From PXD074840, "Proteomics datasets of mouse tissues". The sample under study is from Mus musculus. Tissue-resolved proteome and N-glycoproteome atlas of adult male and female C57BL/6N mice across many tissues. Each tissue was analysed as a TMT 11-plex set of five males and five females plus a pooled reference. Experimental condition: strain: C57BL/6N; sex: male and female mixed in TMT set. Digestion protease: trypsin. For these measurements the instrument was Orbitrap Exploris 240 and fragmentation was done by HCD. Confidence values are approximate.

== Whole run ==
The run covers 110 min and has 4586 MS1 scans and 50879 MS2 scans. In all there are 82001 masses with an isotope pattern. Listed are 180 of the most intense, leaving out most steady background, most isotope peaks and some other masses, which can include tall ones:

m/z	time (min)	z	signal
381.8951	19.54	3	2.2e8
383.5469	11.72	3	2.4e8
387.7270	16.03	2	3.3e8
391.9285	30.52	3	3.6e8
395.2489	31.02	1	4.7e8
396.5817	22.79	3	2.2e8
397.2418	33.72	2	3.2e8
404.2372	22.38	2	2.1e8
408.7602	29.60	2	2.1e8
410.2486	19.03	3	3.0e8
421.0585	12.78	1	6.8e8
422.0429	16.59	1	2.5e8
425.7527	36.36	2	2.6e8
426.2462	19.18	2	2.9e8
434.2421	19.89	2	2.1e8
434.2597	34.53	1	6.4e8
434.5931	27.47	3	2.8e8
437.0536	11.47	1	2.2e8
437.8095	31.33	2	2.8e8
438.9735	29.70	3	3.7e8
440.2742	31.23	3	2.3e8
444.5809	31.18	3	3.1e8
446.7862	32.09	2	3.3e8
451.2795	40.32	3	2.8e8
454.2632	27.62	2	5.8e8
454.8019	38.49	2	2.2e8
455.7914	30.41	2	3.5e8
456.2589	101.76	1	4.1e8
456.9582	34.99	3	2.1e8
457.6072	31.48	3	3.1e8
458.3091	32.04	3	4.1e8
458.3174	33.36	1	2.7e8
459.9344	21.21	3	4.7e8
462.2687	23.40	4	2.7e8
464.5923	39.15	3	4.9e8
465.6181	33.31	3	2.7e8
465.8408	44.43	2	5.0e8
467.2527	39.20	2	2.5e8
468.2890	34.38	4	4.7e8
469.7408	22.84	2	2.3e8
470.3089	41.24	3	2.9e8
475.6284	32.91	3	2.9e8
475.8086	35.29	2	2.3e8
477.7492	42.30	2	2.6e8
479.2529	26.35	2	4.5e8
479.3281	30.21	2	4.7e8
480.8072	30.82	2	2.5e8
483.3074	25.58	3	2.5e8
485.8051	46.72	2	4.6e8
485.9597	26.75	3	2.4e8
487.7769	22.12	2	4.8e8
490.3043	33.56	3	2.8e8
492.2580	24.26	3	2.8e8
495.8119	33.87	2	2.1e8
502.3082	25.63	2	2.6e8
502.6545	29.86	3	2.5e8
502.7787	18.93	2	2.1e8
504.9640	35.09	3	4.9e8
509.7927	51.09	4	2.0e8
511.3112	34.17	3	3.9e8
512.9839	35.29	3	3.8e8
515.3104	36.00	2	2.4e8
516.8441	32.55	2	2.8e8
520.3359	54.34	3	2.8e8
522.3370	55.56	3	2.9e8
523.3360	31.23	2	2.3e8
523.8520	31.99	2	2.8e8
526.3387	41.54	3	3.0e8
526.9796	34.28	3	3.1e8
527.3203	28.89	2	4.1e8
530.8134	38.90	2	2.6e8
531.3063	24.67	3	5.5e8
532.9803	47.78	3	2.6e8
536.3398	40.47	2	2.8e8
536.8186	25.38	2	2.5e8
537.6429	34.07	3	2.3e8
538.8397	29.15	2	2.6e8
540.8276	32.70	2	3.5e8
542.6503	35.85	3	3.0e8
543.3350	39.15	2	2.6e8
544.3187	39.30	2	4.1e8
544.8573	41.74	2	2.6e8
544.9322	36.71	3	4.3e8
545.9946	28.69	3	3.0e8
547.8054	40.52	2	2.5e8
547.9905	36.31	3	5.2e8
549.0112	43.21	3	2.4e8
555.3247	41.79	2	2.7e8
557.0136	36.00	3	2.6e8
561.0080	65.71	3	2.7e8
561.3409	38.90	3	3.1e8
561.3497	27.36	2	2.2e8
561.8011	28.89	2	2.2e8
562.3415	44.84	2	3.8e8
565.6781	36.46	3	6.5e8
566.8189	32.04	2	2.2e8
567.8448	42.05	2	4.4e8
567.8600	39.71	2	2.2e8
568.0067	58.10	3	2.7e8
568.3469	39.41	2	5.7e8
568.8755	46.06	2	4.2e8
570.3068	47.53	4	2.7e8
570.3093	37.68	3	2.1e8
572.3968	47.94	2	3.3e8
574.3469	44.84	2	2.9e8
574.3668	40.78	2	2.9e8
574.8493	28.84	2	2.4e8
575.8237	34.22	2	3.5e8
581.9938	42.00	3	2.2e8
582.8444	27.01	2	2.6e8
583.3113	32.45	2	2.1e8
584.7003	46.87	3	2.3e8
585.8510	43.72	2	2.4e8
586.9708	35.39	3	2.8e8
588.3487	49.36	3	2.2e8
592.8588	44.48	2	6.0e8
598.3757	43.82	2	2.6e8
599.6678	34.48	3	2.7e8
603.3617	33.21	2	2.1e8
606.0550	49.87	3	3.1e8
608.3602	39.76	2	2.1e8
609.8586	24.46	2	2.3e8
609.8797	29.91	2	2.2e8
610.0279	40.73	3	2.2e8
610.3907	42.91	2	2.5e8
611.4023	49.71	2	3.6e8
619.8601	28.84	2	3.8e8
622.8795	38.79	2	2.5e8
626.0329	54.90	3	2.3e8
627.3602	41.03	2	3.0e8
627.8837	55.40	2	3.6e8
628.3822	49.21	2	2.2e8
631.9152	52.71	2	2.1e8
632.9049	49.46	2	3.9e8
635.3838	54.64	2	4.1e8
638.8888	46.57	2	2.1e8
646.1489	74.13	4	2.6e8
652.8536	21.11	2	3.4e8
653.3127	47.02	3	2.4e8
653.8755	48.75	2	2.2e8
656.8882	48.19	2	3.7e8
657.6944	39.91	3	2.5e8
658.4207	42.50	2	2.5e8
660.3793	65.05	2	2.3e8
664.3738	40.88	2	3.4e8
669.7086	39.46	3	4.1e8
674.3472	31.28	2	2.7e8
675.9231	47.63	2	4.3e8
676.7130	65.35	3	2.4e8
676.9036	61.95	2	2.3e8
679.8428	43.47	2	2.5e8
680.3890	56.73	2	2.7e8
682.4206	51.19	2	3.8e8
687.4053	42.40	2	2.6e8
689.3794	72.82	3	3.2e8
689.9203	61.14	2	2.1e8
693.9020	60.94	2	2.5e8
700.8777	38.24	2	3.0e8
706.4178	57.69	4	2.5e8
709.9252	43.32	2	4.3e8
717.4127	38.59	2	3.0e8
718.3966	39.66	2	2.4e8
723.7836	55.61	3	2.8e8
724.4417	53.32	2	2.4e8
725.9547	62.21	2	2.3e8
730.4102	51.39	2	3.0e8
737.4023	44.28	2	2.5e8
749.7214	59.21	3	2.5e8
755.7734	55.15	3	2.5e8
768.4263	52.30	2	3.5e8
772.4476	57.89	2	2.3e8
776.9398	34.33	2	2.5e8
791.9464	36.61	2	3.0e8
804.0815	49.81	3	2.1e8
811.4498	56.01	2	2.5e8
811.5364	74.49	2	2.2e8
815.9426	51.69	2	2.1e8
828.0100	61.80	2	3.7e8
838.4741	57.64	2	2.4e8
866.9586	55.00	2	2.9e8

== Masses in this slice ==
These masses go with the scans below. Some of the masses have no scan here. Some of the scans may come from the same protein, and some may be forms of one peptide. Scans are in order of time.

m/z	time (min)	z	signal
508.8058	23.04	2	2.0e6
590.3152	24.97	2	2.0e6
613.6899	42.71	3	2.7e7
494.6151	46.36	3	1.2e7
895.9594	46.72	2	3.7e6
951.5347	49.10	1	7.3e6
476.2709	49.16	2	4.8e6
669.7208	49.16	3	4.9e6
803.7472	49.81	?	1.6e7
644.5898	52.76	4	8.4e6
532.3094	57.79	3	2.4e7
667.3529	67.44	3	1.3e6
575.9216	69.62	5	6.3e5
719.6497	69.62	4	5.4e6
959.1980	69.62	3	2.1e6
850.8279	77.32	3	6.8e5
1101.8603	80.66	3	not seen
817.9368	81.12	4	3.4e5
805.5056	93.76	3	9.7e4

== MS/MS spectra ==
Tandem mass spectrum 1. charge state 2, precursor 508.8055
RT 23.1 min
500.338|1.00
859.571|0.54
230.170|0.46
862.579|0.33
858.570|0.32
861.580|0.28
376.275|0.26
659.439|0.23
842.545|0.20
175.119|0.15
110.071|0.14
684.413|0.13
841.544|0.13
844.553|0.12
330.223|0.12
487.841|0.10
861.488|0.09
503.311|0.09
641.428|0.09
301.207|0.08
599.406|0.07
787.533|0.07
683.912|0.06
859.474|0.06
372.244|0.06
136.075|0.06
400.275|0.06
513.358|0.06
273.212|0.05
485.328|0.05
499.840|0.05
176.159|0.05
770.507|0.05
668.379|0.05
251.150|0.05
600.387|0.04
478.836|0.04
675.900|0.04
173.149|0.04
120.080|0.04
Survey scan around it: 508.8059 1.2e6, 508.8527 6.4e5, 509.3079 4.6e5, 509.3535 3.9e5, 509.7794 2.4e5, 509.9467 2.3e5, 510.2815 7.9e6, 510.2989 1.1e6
Matched peaks: 175.119 (y1) | 301.207 (b1) | 400.275 (b2) | 273.212 (a1) | 230.170 (whole tag)
What it could be:
1. [TMT6plex]-AVSNLQR (0.45)
2. [TMT6plex]-AVSLAGGGR (0.15)
Another sequence also explains some of the peaks.

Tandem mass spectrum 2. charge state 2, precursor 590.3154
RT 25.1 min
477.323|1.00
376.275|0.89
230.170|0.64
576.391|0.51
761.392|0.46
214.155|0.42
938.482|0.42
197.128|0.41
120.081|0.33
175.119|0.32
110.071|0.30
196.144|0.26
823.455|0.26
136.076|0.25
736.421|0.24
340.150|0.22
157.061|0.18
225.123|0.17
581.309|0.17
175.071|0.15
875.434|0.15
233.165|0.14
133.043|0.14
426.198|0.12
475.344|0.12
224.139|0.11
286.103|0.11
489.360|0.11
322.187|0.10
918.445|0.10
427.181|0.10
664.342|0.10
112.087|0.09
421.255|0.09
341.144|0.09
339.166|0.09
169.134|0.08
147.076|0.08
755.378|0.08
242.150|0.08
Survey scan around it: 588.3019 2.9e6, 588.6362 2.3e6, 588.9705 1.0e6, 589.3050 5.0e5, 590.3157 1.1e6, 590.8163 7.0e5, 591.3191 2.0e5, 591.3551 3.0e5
Matched peaks: 376.275 (y1) | 477.323 (y2) | 576.391 (y3) | 736.421 (y4) | 823.455 (y5) | 938.482 (y6) | 242.150 (b2) | 224.139 (b2-H2O) | 225.123 (b2-NH3) | 339.166 (b3-H2O) | 340.150 (b3-NH3) | 426.198 (b4-H2O) | 427.181 (b4-NH3) | 214.155 (a2) | 581.309 (parent-H2O(2+)) | 133.043 (immonium C(cam)) | 230.170 (whole tag)
What it could be:
1. QLDSC[Carbamidomethyl]VTK[TMT6plex] (0.99)
From: Protein FAM136A (Fam136a, Q9CR98)

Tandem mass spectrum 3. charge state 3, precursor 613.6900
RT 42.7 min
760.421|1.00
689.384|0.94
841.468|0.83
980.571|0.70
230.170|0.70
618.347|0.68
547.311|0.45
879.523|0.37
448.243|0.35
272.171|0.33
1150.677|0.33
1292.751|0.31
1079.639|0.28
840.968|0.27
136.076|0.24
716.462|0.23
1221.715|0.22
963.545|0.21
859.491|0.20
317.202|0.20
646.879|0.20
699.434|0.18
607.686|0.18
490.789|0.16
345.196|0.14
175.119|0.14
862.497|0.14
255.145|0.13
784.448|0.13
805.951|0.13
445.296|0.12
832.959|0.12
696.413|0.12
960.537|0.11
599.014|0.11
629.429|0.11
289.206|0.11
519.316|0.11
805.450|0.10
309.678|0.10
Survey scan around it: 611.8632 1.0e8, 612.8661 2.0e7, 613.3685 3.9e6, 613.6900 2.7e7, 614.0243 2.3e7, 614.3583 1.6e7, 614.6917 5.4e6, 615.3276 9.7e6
Matched peaks: 175.119 (y1) | 272.171 (y2) | 629.429 (y3) | 716.462 (y4) | 879.523 (y5) | 980.571 (y6) | 490.789 (y6(2+)) | 1079.639 (y7) | 1150.677 (y8) | 1221.715 (y9) | 1292.751 (y10) | 646.879 (y10(2+)) | 696.413 (y11(2+)) | 317.202 (b1) | 448.243 (b2) | 547.311 (b3) | 618.347 (b4) | 689.384 (b5) | 760.421 (b6) | 859.491 (b7) | 960.537 (b8) | 784.448 (b11(2+)) | 255.145 (y2-NH3) | 699.434 (y4-NH3) | 862.497 (y5-NH3) | 963.545 (y6-NH3) | 289.206 (a1) | 519.316 (a3) | 607.686 (parent-H2O(3+)) | 445.296 (internal SK[TMT6plex]) | 136.076 (immonium Y) | 230.170 (whole tag)
What it could be:
1. [TMT6plex]-SMVAAAVTYSK[TMT6plex]PR (0.99)
From: ATP synthase F(0) complex subunit g, mitochondrial (Atp5mg, Q9CPQ8)

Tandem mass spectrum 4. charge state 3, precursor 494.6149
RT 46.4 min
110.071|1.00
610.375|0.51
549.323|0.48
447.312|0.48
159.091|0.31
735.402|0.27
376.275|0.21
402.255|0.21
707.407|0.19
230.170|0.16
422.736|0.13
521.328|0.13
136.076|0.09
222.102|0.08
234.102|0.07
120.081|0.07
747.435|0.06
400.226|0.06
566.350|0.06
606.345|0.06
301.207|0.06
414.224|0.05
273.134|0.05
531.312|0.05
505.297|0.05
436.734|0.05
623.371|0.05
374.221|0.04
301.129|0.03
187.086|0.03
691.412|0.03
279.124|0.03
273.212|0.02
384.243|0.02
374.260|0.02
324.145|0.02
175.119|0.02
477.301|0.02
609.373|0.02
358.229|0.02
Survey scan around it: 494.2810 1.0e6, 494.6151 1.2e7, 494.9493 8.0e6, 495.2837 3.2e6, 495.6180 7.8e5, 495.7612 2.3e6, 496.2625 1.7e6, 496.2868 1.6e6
Matched peaks: 376.275 (y1) | 447.312 (y2) | 610.375 (y3) | 747.435 (y4) | 374.221 (y4(2+)) | 301.207 (b1) | 402.255 (b2) | 549.323 (b3) | 735.402 (b4) | 436.734 (b5(2+)) | 384.243 (b2-H2O) | 531.312 (b3-H2O) | 273.212 (a1) | 374.260 (a2) | 521.328 (a3) | 707.407 (a4) | 273.134 (internal HY-CO) | 301.129 (internal HY) | 324.145 (internal WH) | 110.071 (immonium H) | 120.081 (immonium F) | 136.076 (immonium Y) | 159.091 (immonium W) | 230.170 (whole tag)
What it could be:
1. [TMT6plex]-ATFWHYAK[TMT6plex] (0.99)
From: ATP synthase F(0) complex subunit g, mitochondrial (Atp5mg, Q9CPQ8)

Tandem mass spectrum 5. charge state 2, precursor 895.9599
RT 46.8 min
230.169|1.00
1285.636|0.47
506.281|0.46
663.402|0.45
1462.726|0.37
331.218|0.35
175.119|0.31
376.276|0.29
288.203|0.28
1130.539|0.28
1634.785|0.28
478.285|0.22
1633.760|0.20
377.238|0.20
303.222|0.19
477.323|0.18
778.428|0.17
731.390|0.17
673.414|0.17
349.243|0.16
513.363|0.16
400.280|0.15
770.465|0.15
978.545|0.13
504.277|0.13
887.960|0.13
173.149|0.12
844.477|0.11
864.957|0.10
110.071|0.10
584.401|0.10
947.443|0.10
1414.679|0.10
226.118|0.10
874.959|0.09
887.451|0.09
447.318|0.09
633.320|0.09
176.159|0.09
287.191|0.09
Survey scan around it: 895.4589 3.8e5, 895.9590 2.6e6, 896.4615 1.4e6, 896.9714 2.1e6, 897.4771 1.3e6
Matched peaks: 175.119 (y1) | 288.203 (y2) | 504.277 (y4) | 633.320 (y5) | 947.443 (y8) | 1285.636 (y11) | 1414.679 (y12) | 377.238 (b1) | 506.281 (b2) | 731.390 (b4) | 844.477 (b5) | 349.243 (a1) | 478.285 (a2) | 887.451 (parent-NH3(2+)) | 230.169 (whole tag) | 887.960 (parent-NH3(2+) isotope)
What it could be:
1. [TMT6plex]-FEPQINAEESEIR (0.99)
From: Glycerol kinase (Gk, Q64516)

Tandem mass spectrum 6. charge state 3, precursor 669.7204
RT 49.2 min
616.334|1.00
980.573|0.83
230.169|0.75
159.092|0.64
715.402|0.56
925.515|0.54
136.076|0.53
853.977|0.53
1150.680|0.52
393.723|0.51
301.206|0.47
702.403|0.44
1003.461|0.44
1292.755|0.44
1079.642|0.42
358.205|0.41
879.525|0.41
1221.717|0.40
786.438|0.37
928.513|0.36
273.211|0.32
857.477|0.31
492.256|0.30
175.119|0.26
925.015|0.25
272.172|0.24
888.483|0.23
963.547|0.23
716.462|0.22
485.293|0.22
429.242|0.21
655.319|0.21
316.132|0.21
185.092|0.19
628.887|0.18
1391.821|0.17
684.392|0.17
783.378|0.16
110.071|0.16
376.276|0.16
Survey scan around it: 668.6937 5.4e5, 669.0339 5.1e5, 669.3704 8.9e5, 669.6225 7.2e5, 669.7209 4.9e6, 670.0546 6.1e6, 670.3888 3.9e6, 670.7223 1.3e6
Compared with scan 3, the neutral mass is about 168.09 Da heavier. Recurring here: that scan's y2, y4, y5, y6, y7, y8, y9 and y10. Moved by the same mass: that scan's b1 to 485.293 (b3 here), b2 to 616.334 (b4 here), b3 to 715.402 (b5 here), b4 to 786.438 (b6 here), b5 to 857.477 (b7 here).
Matched peaks: 175.119 (y1) | 272.172 (y2) | 716.462 (y4) | 879.525 (y5) | 980.573 (y6) | 1079.642 (y7) | 1150.680 (y8) | 1221.717 (y9) | 1292.755 (y10) | 1391.821 (y11) | 853.977 (y14(2+)) | 301.206 (b1) | 485.293 (b3) | 616.334 (b4) | 715.402 (b5) | 786.438 (b6) | 857.477 (b7) | 928.513 (b8) | 963.547 (y6-NH3) | 273.211 (a1) | 185.092 (internal PS) | 316.132 (internal PSM) | 136.076 (immonium Y) | 230.169 (whole tag)
What it could be:
1. [TMT6plex]-APSMVAAAVTYSK[TMT6plex]PR (0.99)
From: ATP synthase F(0) complex subunit g, mitochondrial (Atp5mg, Q9CPQ8)

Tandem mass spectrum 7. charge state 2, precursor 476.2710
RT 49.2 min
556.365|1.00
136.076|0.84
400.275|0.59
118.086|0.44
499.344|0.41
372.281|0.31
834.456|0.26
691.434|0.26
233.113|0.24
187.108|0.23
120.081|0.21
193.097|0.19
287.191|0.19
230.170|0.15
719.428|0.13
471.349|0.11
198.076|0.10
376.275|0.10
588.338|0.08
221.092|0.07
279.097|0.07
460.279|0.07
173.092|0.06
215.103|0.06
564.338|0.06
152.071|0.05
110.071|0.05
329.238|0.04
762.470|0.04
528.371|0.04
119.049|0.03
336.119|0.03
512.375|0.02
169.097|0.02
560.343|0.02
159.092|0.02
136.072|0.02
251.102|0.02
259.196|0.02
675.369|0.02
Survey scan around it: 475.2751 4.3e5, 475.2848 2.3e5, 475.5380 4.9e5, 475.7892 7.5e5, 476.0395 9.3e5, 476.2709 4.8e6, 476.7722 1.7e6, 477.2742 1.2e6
Matched peaks: 118.086 (y1) | 233.113 (y2) | 287.191 (b1) | 400.275 (b2) | 499.344 (b3) | 556.365 (b4) | 719.428 (b5) | 834.456 (b6) | 215.103 (y2-H2O) | 259.196 (a1) | 372.281 (a2) | 471.349 (a3) | 528.371 (a4) | 691.434 (a5) | 193.097 (internal GY-CO) | 221.092 (internal GY) | 251.102 (internal YD-CO) | 279.097 (internal YD) | 336.119 (internal GYD) | 136.076 (immonium Y) | 230.170 (whole tag)
What it could be:
1. [TMT6plex]-GIVGYDV (0.99)
From: ATP synthase F(0) complex subunit g, mitochondrial (Atp5mg, Q9CPQ8)

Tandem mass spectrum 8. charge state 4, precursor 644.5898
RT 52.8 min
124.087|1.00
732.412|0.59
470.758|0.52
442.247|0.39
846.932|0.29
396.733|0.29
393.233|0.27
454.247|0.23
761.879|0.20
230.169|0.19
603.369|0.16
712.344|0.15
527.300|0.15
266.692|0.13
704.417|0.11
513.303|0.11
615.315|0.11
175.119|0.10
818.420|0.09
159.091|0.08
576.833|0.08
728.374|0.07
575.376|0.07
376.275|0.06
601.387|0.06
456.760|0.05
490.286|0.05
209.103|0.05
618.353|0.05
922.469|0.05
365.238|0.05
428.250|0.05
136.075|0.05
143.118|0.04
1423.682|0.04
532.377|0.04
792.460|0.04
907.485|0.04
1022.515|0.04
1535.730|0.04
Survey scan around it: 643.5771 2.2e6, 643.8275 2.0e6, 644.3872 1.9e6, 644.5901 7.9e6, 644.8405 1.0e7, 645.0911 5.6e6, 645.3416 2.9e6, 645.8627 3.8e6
Matched peaks: -
What it could be: no reliable match

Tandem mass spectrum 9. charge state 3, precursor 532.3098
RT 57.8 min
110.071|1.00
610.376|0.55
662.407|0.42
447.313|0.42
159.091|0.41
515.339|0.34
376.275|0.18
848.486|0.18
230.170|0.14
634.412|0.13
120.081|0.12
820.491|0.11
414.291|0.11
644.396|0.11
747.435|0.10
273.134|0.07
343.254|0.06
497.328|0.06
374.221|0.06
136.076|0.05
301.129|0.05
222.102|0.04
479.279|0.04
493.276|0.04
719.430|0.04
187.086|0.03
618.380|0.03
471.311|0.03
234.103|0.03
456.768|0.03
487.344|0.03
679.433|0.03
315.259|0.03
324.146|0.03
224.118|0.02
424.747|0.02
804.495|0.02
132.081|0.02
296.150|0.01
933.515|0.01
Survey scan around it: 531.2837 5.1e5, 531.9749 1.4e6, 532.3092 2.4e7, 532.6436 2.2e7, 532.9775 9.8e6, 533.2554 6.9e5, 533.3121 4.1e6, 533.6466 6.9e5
Against scan 4, the neutral mass is about 113.08 Da heavier. Recurring here: that scan's y1, y2, y3, y4 and y4(2+). Shifted by that mass, divided by the ion's charge: scan 4's b1 to 414.291 (b2 here), b2 to 515.339 (b3 here), b3 to 662.407 (b4 here), b4 to 848.486 (b5 here), b5(2+) to 493.276 (b6(2+) here).
Matched peaks: 376.275 (y1) | 447.313 (y2) | 610.376 (y3) | 747.435 (y4) | 374.221 (y4(2+)) | 933.515 (y5) | 343.254 (b1) | 414.291 (b2) | 515.339 (b3) | 662.407 (b4) | 848.486 (b5) | 493.276 (b6(2+)) | 497.328 (b3-H2O) | 644.396 (b4-H2O) | 315.259 (a1) | 487.344 (a3) | 634.412 (a4) | 820.491 (a5) | 273.134 (internal HY-CO) | 296.150 (internal WH-CO) | 301.129 (internal HY) | 324.146 (internal WH) | 110.071 (immonium H) | 120.081 (immonium F) | 136.076 (immonium Y) | 159.091 (immonium W) | 230.170 (whole tag)
What it could be:
1. [TMT6plex]-LATFWHYAK[TMT6plex] (0.99)
From: ATP synthase F(0) complex subunit g, mitochondrial (Atp5mg, Q9CPQ8)

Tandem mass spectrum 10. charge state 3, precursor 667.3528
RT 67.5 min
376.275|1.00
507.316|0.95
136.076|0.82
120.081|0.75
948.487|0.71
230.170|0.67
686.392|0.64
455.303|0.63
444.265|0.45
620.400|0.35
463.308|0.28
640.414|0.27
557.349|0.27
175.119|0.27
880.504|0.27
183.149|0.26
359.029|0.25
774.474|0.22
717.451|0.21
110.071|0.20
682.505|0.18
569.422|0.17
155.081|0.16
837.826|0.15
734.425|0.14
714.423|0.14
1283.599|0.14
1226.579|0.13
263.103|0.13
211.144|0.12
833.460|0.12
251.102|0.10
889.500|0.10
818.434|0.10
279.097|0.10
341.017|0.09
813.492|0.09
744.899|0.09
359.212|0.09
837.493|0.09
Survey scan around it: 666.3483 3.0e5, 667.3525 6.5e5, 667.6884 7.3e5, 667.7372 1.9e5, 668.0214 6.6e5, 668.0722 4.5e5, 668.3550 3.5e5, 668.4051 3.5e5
Matched peaks: 376.275 (y1) | 507.316 (y2) | 620.400 (y3) | 717.451 (y4) | 774.474 (y5) | 889.500 (y6) | 444.265 (b2) | 557.349 (b3) | 686.392 (b4) | 833.460 (b5) | 948.487 (b6) | 1226.579 (b8) | 1283.599 (b9) | 155.081 (internal GP) | 183.149 (internal PL-CO) | 211.144 (internal PL) | 251.102 (internal DY-CO) | 263.103 (internal FD) | 279.097 (internal DY) | 120.081 (immonium F) | 136.076 (immonium Y) | 230.170 (whole tag)
What it could be:
1. [TMT6plex]-VDIEFDYDGPLMK[TMT6plex] (0.99)
From: 4-aminobutyrate aminotransferase, mitochondrial (Abat, P61922)

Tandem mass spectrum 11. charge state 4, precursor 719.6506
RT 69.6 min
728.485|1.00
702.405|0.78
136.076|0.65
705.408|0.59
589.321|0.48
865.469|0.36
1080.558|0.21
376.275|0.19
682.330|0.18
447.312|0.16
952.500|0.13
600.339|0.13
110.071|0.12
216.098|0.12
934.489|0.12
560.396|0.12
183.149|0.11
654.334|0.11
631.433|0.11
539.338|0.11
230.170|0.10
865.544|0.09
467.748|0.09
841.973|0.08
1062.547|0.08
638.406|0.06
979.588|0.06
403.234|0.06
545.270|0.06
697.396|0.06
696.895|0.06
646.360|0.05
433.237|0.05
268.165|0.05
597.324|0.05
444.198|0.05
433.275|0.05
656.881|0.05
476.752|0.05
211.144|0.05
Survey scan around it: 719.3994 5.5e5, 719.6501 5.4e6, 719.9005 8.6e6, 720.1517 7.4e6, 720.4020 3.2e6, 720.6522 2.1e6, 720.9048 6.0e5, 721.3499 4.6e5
Matched peaks: 376.275 (y1) | 447.312 (y2) | 560.396 (y3) | 631.433 (y4) | 728.485 (y5) | 865.544 (y6) | 433.275 (y6(2+)) | 979.588 (y7) | 600.339 (y9(2+)) | 656.881 (y10(2+)) | 705.408 (y11(2+)) | 841.973 (y14(2+)) | 589.321 (b3) | 702.405 (b4) | 865.469 (b5) | 952.500 (b6) | 1080.558 (b7) | 696.895 (y11-NH3(2+)) | 934.489 (b6-H2O) | 1062.547 (b7-H2O) | 183.149 (internal PI-CO) | 211.144 (internal PI) | 216.098 (internal SQ) | 268.165 (internal PIG) | 545.270 (internal PIGYN) | 682.330 (internal PIGYNH) | 110.071 (immonium H) | 136.076 (immonium Y) | 230.170 (whole tag) | 697.396 (y11-NH3(2+) isotope)
What it could be:
1. [TMT6plex]-MLDLYSQISSVPIGYNHPALAK[TMT6plex] (0.99)
From: 4-aminobutyrate aminotransferase, mitochondrial (Abat, P61922)

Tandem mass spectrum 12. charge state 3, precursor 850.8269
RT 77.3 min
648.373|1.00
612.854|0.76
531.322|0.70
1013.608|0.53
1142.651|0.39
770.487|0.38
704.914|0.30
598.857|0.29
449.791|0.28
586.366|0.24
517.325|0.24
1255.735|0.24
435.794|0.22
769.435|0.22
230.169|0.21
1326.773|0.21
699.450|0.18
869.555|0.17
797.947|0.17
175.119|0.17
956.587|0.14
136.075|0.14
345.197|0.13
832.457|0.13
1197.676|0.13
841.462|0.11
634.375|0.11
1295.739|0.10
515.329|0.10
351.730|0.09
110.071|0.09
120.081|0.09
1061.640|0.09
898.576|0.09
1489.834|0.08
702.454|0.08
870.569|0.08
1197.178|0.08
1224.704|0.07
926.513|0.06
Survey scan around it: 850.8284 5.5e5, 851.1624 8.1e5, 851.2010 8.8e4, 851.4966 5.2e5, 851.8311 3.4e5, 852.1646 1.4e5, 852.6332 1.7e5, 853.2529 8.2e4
Matched peaks: 175.119 (y1) | 515.329 (y5) | 586.366 (y6) | 699.450 (y7) | 770.487 (y8) | 869.555 (y9) | 956.587 (y10) | 1013.608 (y11) | 1142.651 (y12) | 1255.735 (y13) | 1326.773 (y14) | 1489.834 (y15) | 345.197 (b1) | 702.454 (b2) | 351.730 (b2(2+)) | 898.576 (b4) | 449.791 (b4(2+)) | 1061.640 (b5) | 531.322 (b5(2+)) | 1224.704 (b6) | 612.854 (b6(2+)) | 1295.739 (b7) | 648.373 (b7(2+)) | 704.914 (b8(2+)) | 769.435 (b9(2+)) | 797.947 (b10(2+)) | 841.462 (b11(2+)) | 926.513 (b13(2+)) | 832.457 (b11-H2O(2+)) | 136.075 (immonium Y) | 230.169 (whole tag)
What it could be:
1. [TMT6plex]-DK[TMT6plex]PVYYALEGSVAIAGAVIR (0.99)
From: Glycerol kinase (Gk, Q64516)

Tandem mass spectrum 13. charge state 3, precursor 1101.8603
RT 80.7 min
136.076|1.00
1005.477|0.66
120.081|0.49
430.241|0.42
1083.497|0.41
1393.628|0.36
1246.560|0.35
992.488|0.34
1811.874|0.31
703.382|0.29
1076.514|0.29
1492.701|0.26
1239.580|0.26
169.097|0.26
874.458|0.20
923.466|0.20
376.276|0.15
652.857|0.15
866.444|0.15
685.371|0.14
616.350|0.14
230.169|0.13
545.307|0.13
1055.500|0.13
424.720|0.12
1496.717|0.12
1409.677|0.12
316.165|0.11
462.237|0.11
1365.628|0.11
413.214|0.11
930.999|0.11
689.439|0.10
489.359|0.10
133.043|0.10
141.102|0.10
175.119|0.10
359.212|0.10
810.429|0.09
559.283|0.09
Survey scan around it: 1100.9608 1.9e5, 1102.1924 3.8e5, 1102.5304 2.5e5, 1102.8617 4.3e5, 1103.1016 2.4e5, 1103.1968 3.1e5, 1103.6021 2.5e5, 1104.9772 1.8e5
Matched peaks: 175.119 (y1) | 430.241 (y4) | 559.283 (y5) | 1005.477 (y8) | 1076.514 (y9) | 1239.580 (y10) | 1409.677 (y12) | 1496.717 (y13) | 1811.874 (y16) | 359.212 (b1) | 616.350 (b4) | 703.382 (b5) | 866.444 (b6) | 923.466 (b7) | 1083.497 (b8) | 1246.560 (b9) | 1393.628 (b10) | 1492.701 (b11) | 316.165 (y3-NH3) | 413.214 (y4-NH3) | 685.371 (b5-H2O) | 1055.500 (a8) | 1365.628 (a10) | 141.102 (internal PA-CO) | 169.097 (internal PA) | 120.081 (immonium F) | 133.043 (immonium C(cam)) | 136.076 (immonium Y) | 230.169 (whole tag)
What it could be:
1. [TMT6plex]-EVGTSYGC[Carbamidomethyl]YFVPAFSGLYAPYWEPSAR (0.99)
From: Glycerol kinase (Gk, Q64516) (or a close relative)

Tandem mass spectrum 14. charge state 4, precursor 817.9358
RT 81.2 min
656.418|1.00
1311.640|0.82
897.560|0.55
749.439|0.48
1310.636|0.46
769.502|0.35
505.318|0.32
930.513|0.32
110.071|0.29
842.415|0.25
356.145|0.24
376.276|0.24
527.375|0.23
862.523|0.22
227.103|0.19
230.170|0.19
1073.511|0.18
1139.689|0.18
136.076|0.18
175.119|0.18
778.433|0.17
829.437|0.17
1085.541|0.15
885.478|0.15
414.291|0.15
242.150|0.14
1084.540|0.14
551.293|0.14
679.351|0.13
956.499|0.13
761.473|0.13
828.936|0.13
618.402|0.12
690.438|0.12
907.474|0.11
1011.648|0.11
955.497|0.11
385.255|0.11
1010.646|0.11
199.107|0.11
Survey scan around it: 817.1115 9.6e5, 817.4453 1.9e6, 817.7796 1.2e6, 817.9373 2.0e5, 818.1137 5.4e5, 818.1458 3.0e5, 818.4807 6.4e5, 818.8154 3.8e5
Matched peaks: 376.276 (y1) | 505.318 (y2) | 618.402 (y3) | 778.433 (y4) | 907.474 (y5) | 1073.511 (b7) | 828.936 (b10(2+)) | 885.478 (b11(2+)) | 136.076 (immonium Y) | 230.170 (whole tag) | 829.437 (b10(2+) isotope)
What it could be:
1. [TMT6plex]-EGWVEQDPK[TMT6plex]EILQSVYEC[Carbamidomethyl]IEK[TMT6plex] as its M+2 isotope (0.85)
From: Glycerol kinase (Gk, Q64516)

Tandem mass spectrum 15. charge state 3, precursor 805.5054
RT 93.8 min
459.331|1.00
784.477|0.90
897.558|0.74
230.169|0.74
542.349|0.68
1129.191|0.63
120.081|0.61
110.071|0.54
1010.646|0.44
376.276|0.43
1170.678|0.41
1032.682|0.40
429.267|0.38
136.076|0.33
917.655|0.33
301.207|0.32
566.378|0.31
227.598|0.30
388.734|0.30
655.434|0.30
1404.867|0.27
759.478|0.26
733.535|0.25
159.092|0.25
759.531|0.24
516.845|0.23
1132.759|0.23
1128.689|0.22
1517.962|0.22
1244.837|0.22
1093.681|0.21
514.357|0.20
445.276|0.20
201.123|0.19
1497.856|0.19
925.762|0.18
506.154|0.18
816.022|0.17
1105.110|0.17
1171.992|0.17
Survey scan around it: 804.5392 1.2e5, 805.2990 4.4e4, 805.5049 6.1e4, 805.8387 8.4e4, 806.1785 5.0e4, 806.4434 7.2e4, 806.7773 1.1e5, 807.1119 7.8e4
Matched peaks: 376.276 (y1) | 733.535 (y2) | 917.655 (y4) | 459.331 (y4(2+)) | 1032.682 (y5) | 516.845 (y5(2+)) | 566.378 (y6(2+)) | 1244.837 (y7) | 1404.867 (y8) | 1517.962 (y9) | 759.478 (y9(2+)) | 816.022 (y10(2+)) | 301.207 (b1) | 429.267 (b2) | 542.349 (b3) | 655.434 (b4) | 784.477 (b5) | 897.558 (b6) | 1010.646 (b7) | 1170.678 (b8) | 1497.856 (b11) | 514.357 (a3) | 230.169 (whole tag)
What it could be:
1. [TMT6plex]-AQIIELLC[Carbamidomethyl]IVDALK[TMT6plex]K[TMT6plex] (0.99)
From: CD2-associated protein (Cd2ap, Q9JLQ0)

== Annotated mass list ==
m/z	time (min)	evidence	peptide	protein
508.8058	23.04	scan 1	[TMT6plex]-AVSNLQR (only a guess)	-
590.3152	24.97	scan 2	QLDSC[Carbamidomethyl]VTK[TMT6plex]	Fam136a
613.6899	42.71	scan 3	[TMT6plex]-SMVAAAVTYSK[TMT6plex]PR	Atp5mg
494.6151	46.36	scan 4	[TMT6plex]-ATFWHYAK[TMT6plex]	Atp5mg
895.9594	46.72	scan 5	[TMT6plex]-FEPQINAEESEIR	Gk
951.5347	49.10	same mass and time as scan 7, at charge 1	[TMT6plex]-GIVGYDV	Atp5mg
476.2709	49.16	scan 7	[TMT6plex]-GIVGYDV	Atp5mg
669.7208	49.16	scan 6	[TMT6plex]-APSMVAAAVTYSK[TMT6plex]PR	Atp5mg
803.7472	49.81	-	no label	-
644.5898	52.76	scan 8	no label	-
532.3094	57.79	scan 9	[TMT6plex]-LATFWHYAK[TMT6plex]	Atp5mg
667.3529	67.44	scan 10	[TMT6plex]-VDIEFDYDGPLMK[TMT6plex]	Abat
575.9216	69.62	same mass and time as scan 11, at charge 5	[TMT6plex]-MLDLYSQISSVPIGYNHPALAK[TMT6plex]	Abat
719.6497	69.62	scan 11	[TMT6plex]-MLDLYSQISSVPIGYNHPALAK[TMT6plex]	Abat
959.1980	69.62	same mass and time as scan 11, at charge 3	[TMT6plex]-MLDLYSQISSVPIGYNHPALAK[TMT6plex]	Abat
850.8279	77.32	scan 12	[TMT6plex]-DK[TMT6plex]PVYYALEGSVAIAGAVIR	Gk
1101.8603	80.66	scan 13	[TMT6plex]-EVGTSYGC[Carbamidomethyl]YFVPAFSGLYAPYWEPSAR	Gk (or a close relative)
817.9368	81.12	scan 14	[TMT6plex]-EGWVEQDPK[TMT6plex]EILQSVYEC[Carbamidomethyl]IEK[TMT6plex] as its M+2 isotope	Gk
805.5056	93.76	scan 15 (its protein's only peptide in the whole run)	[TMT6plex]-AQIIELLC[Carbamidomethyl]IVDALK[TMT6plex]K[TMT6plex]	Cd2ap (rests on one peptide)

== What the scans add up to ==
- Scans 3, 4, 6, 7 and 9: 5 peptides of ATP synthase F(0) complex subunit g, mitochondrial (Atp5mg, Q9CPQ8). These scans cover residues 12-35 and 97-103 of its 103 residues.
- Scans 5, 12, 13 and 14: 4 peptides of Glycerol kinase (Gk, Q64516). These scans cover residues 50-70, 317-336, 357-383 and 493-505 of its 559 residues. 1 of the peptides could also come from a close relative.
- Scans 10 and 11: 2 peptides of 4-aminobutyrate aminotransferase, mitochondrial (Abat, P61922). These scans cover residues 35-47 and 93-114 of its 500 residues.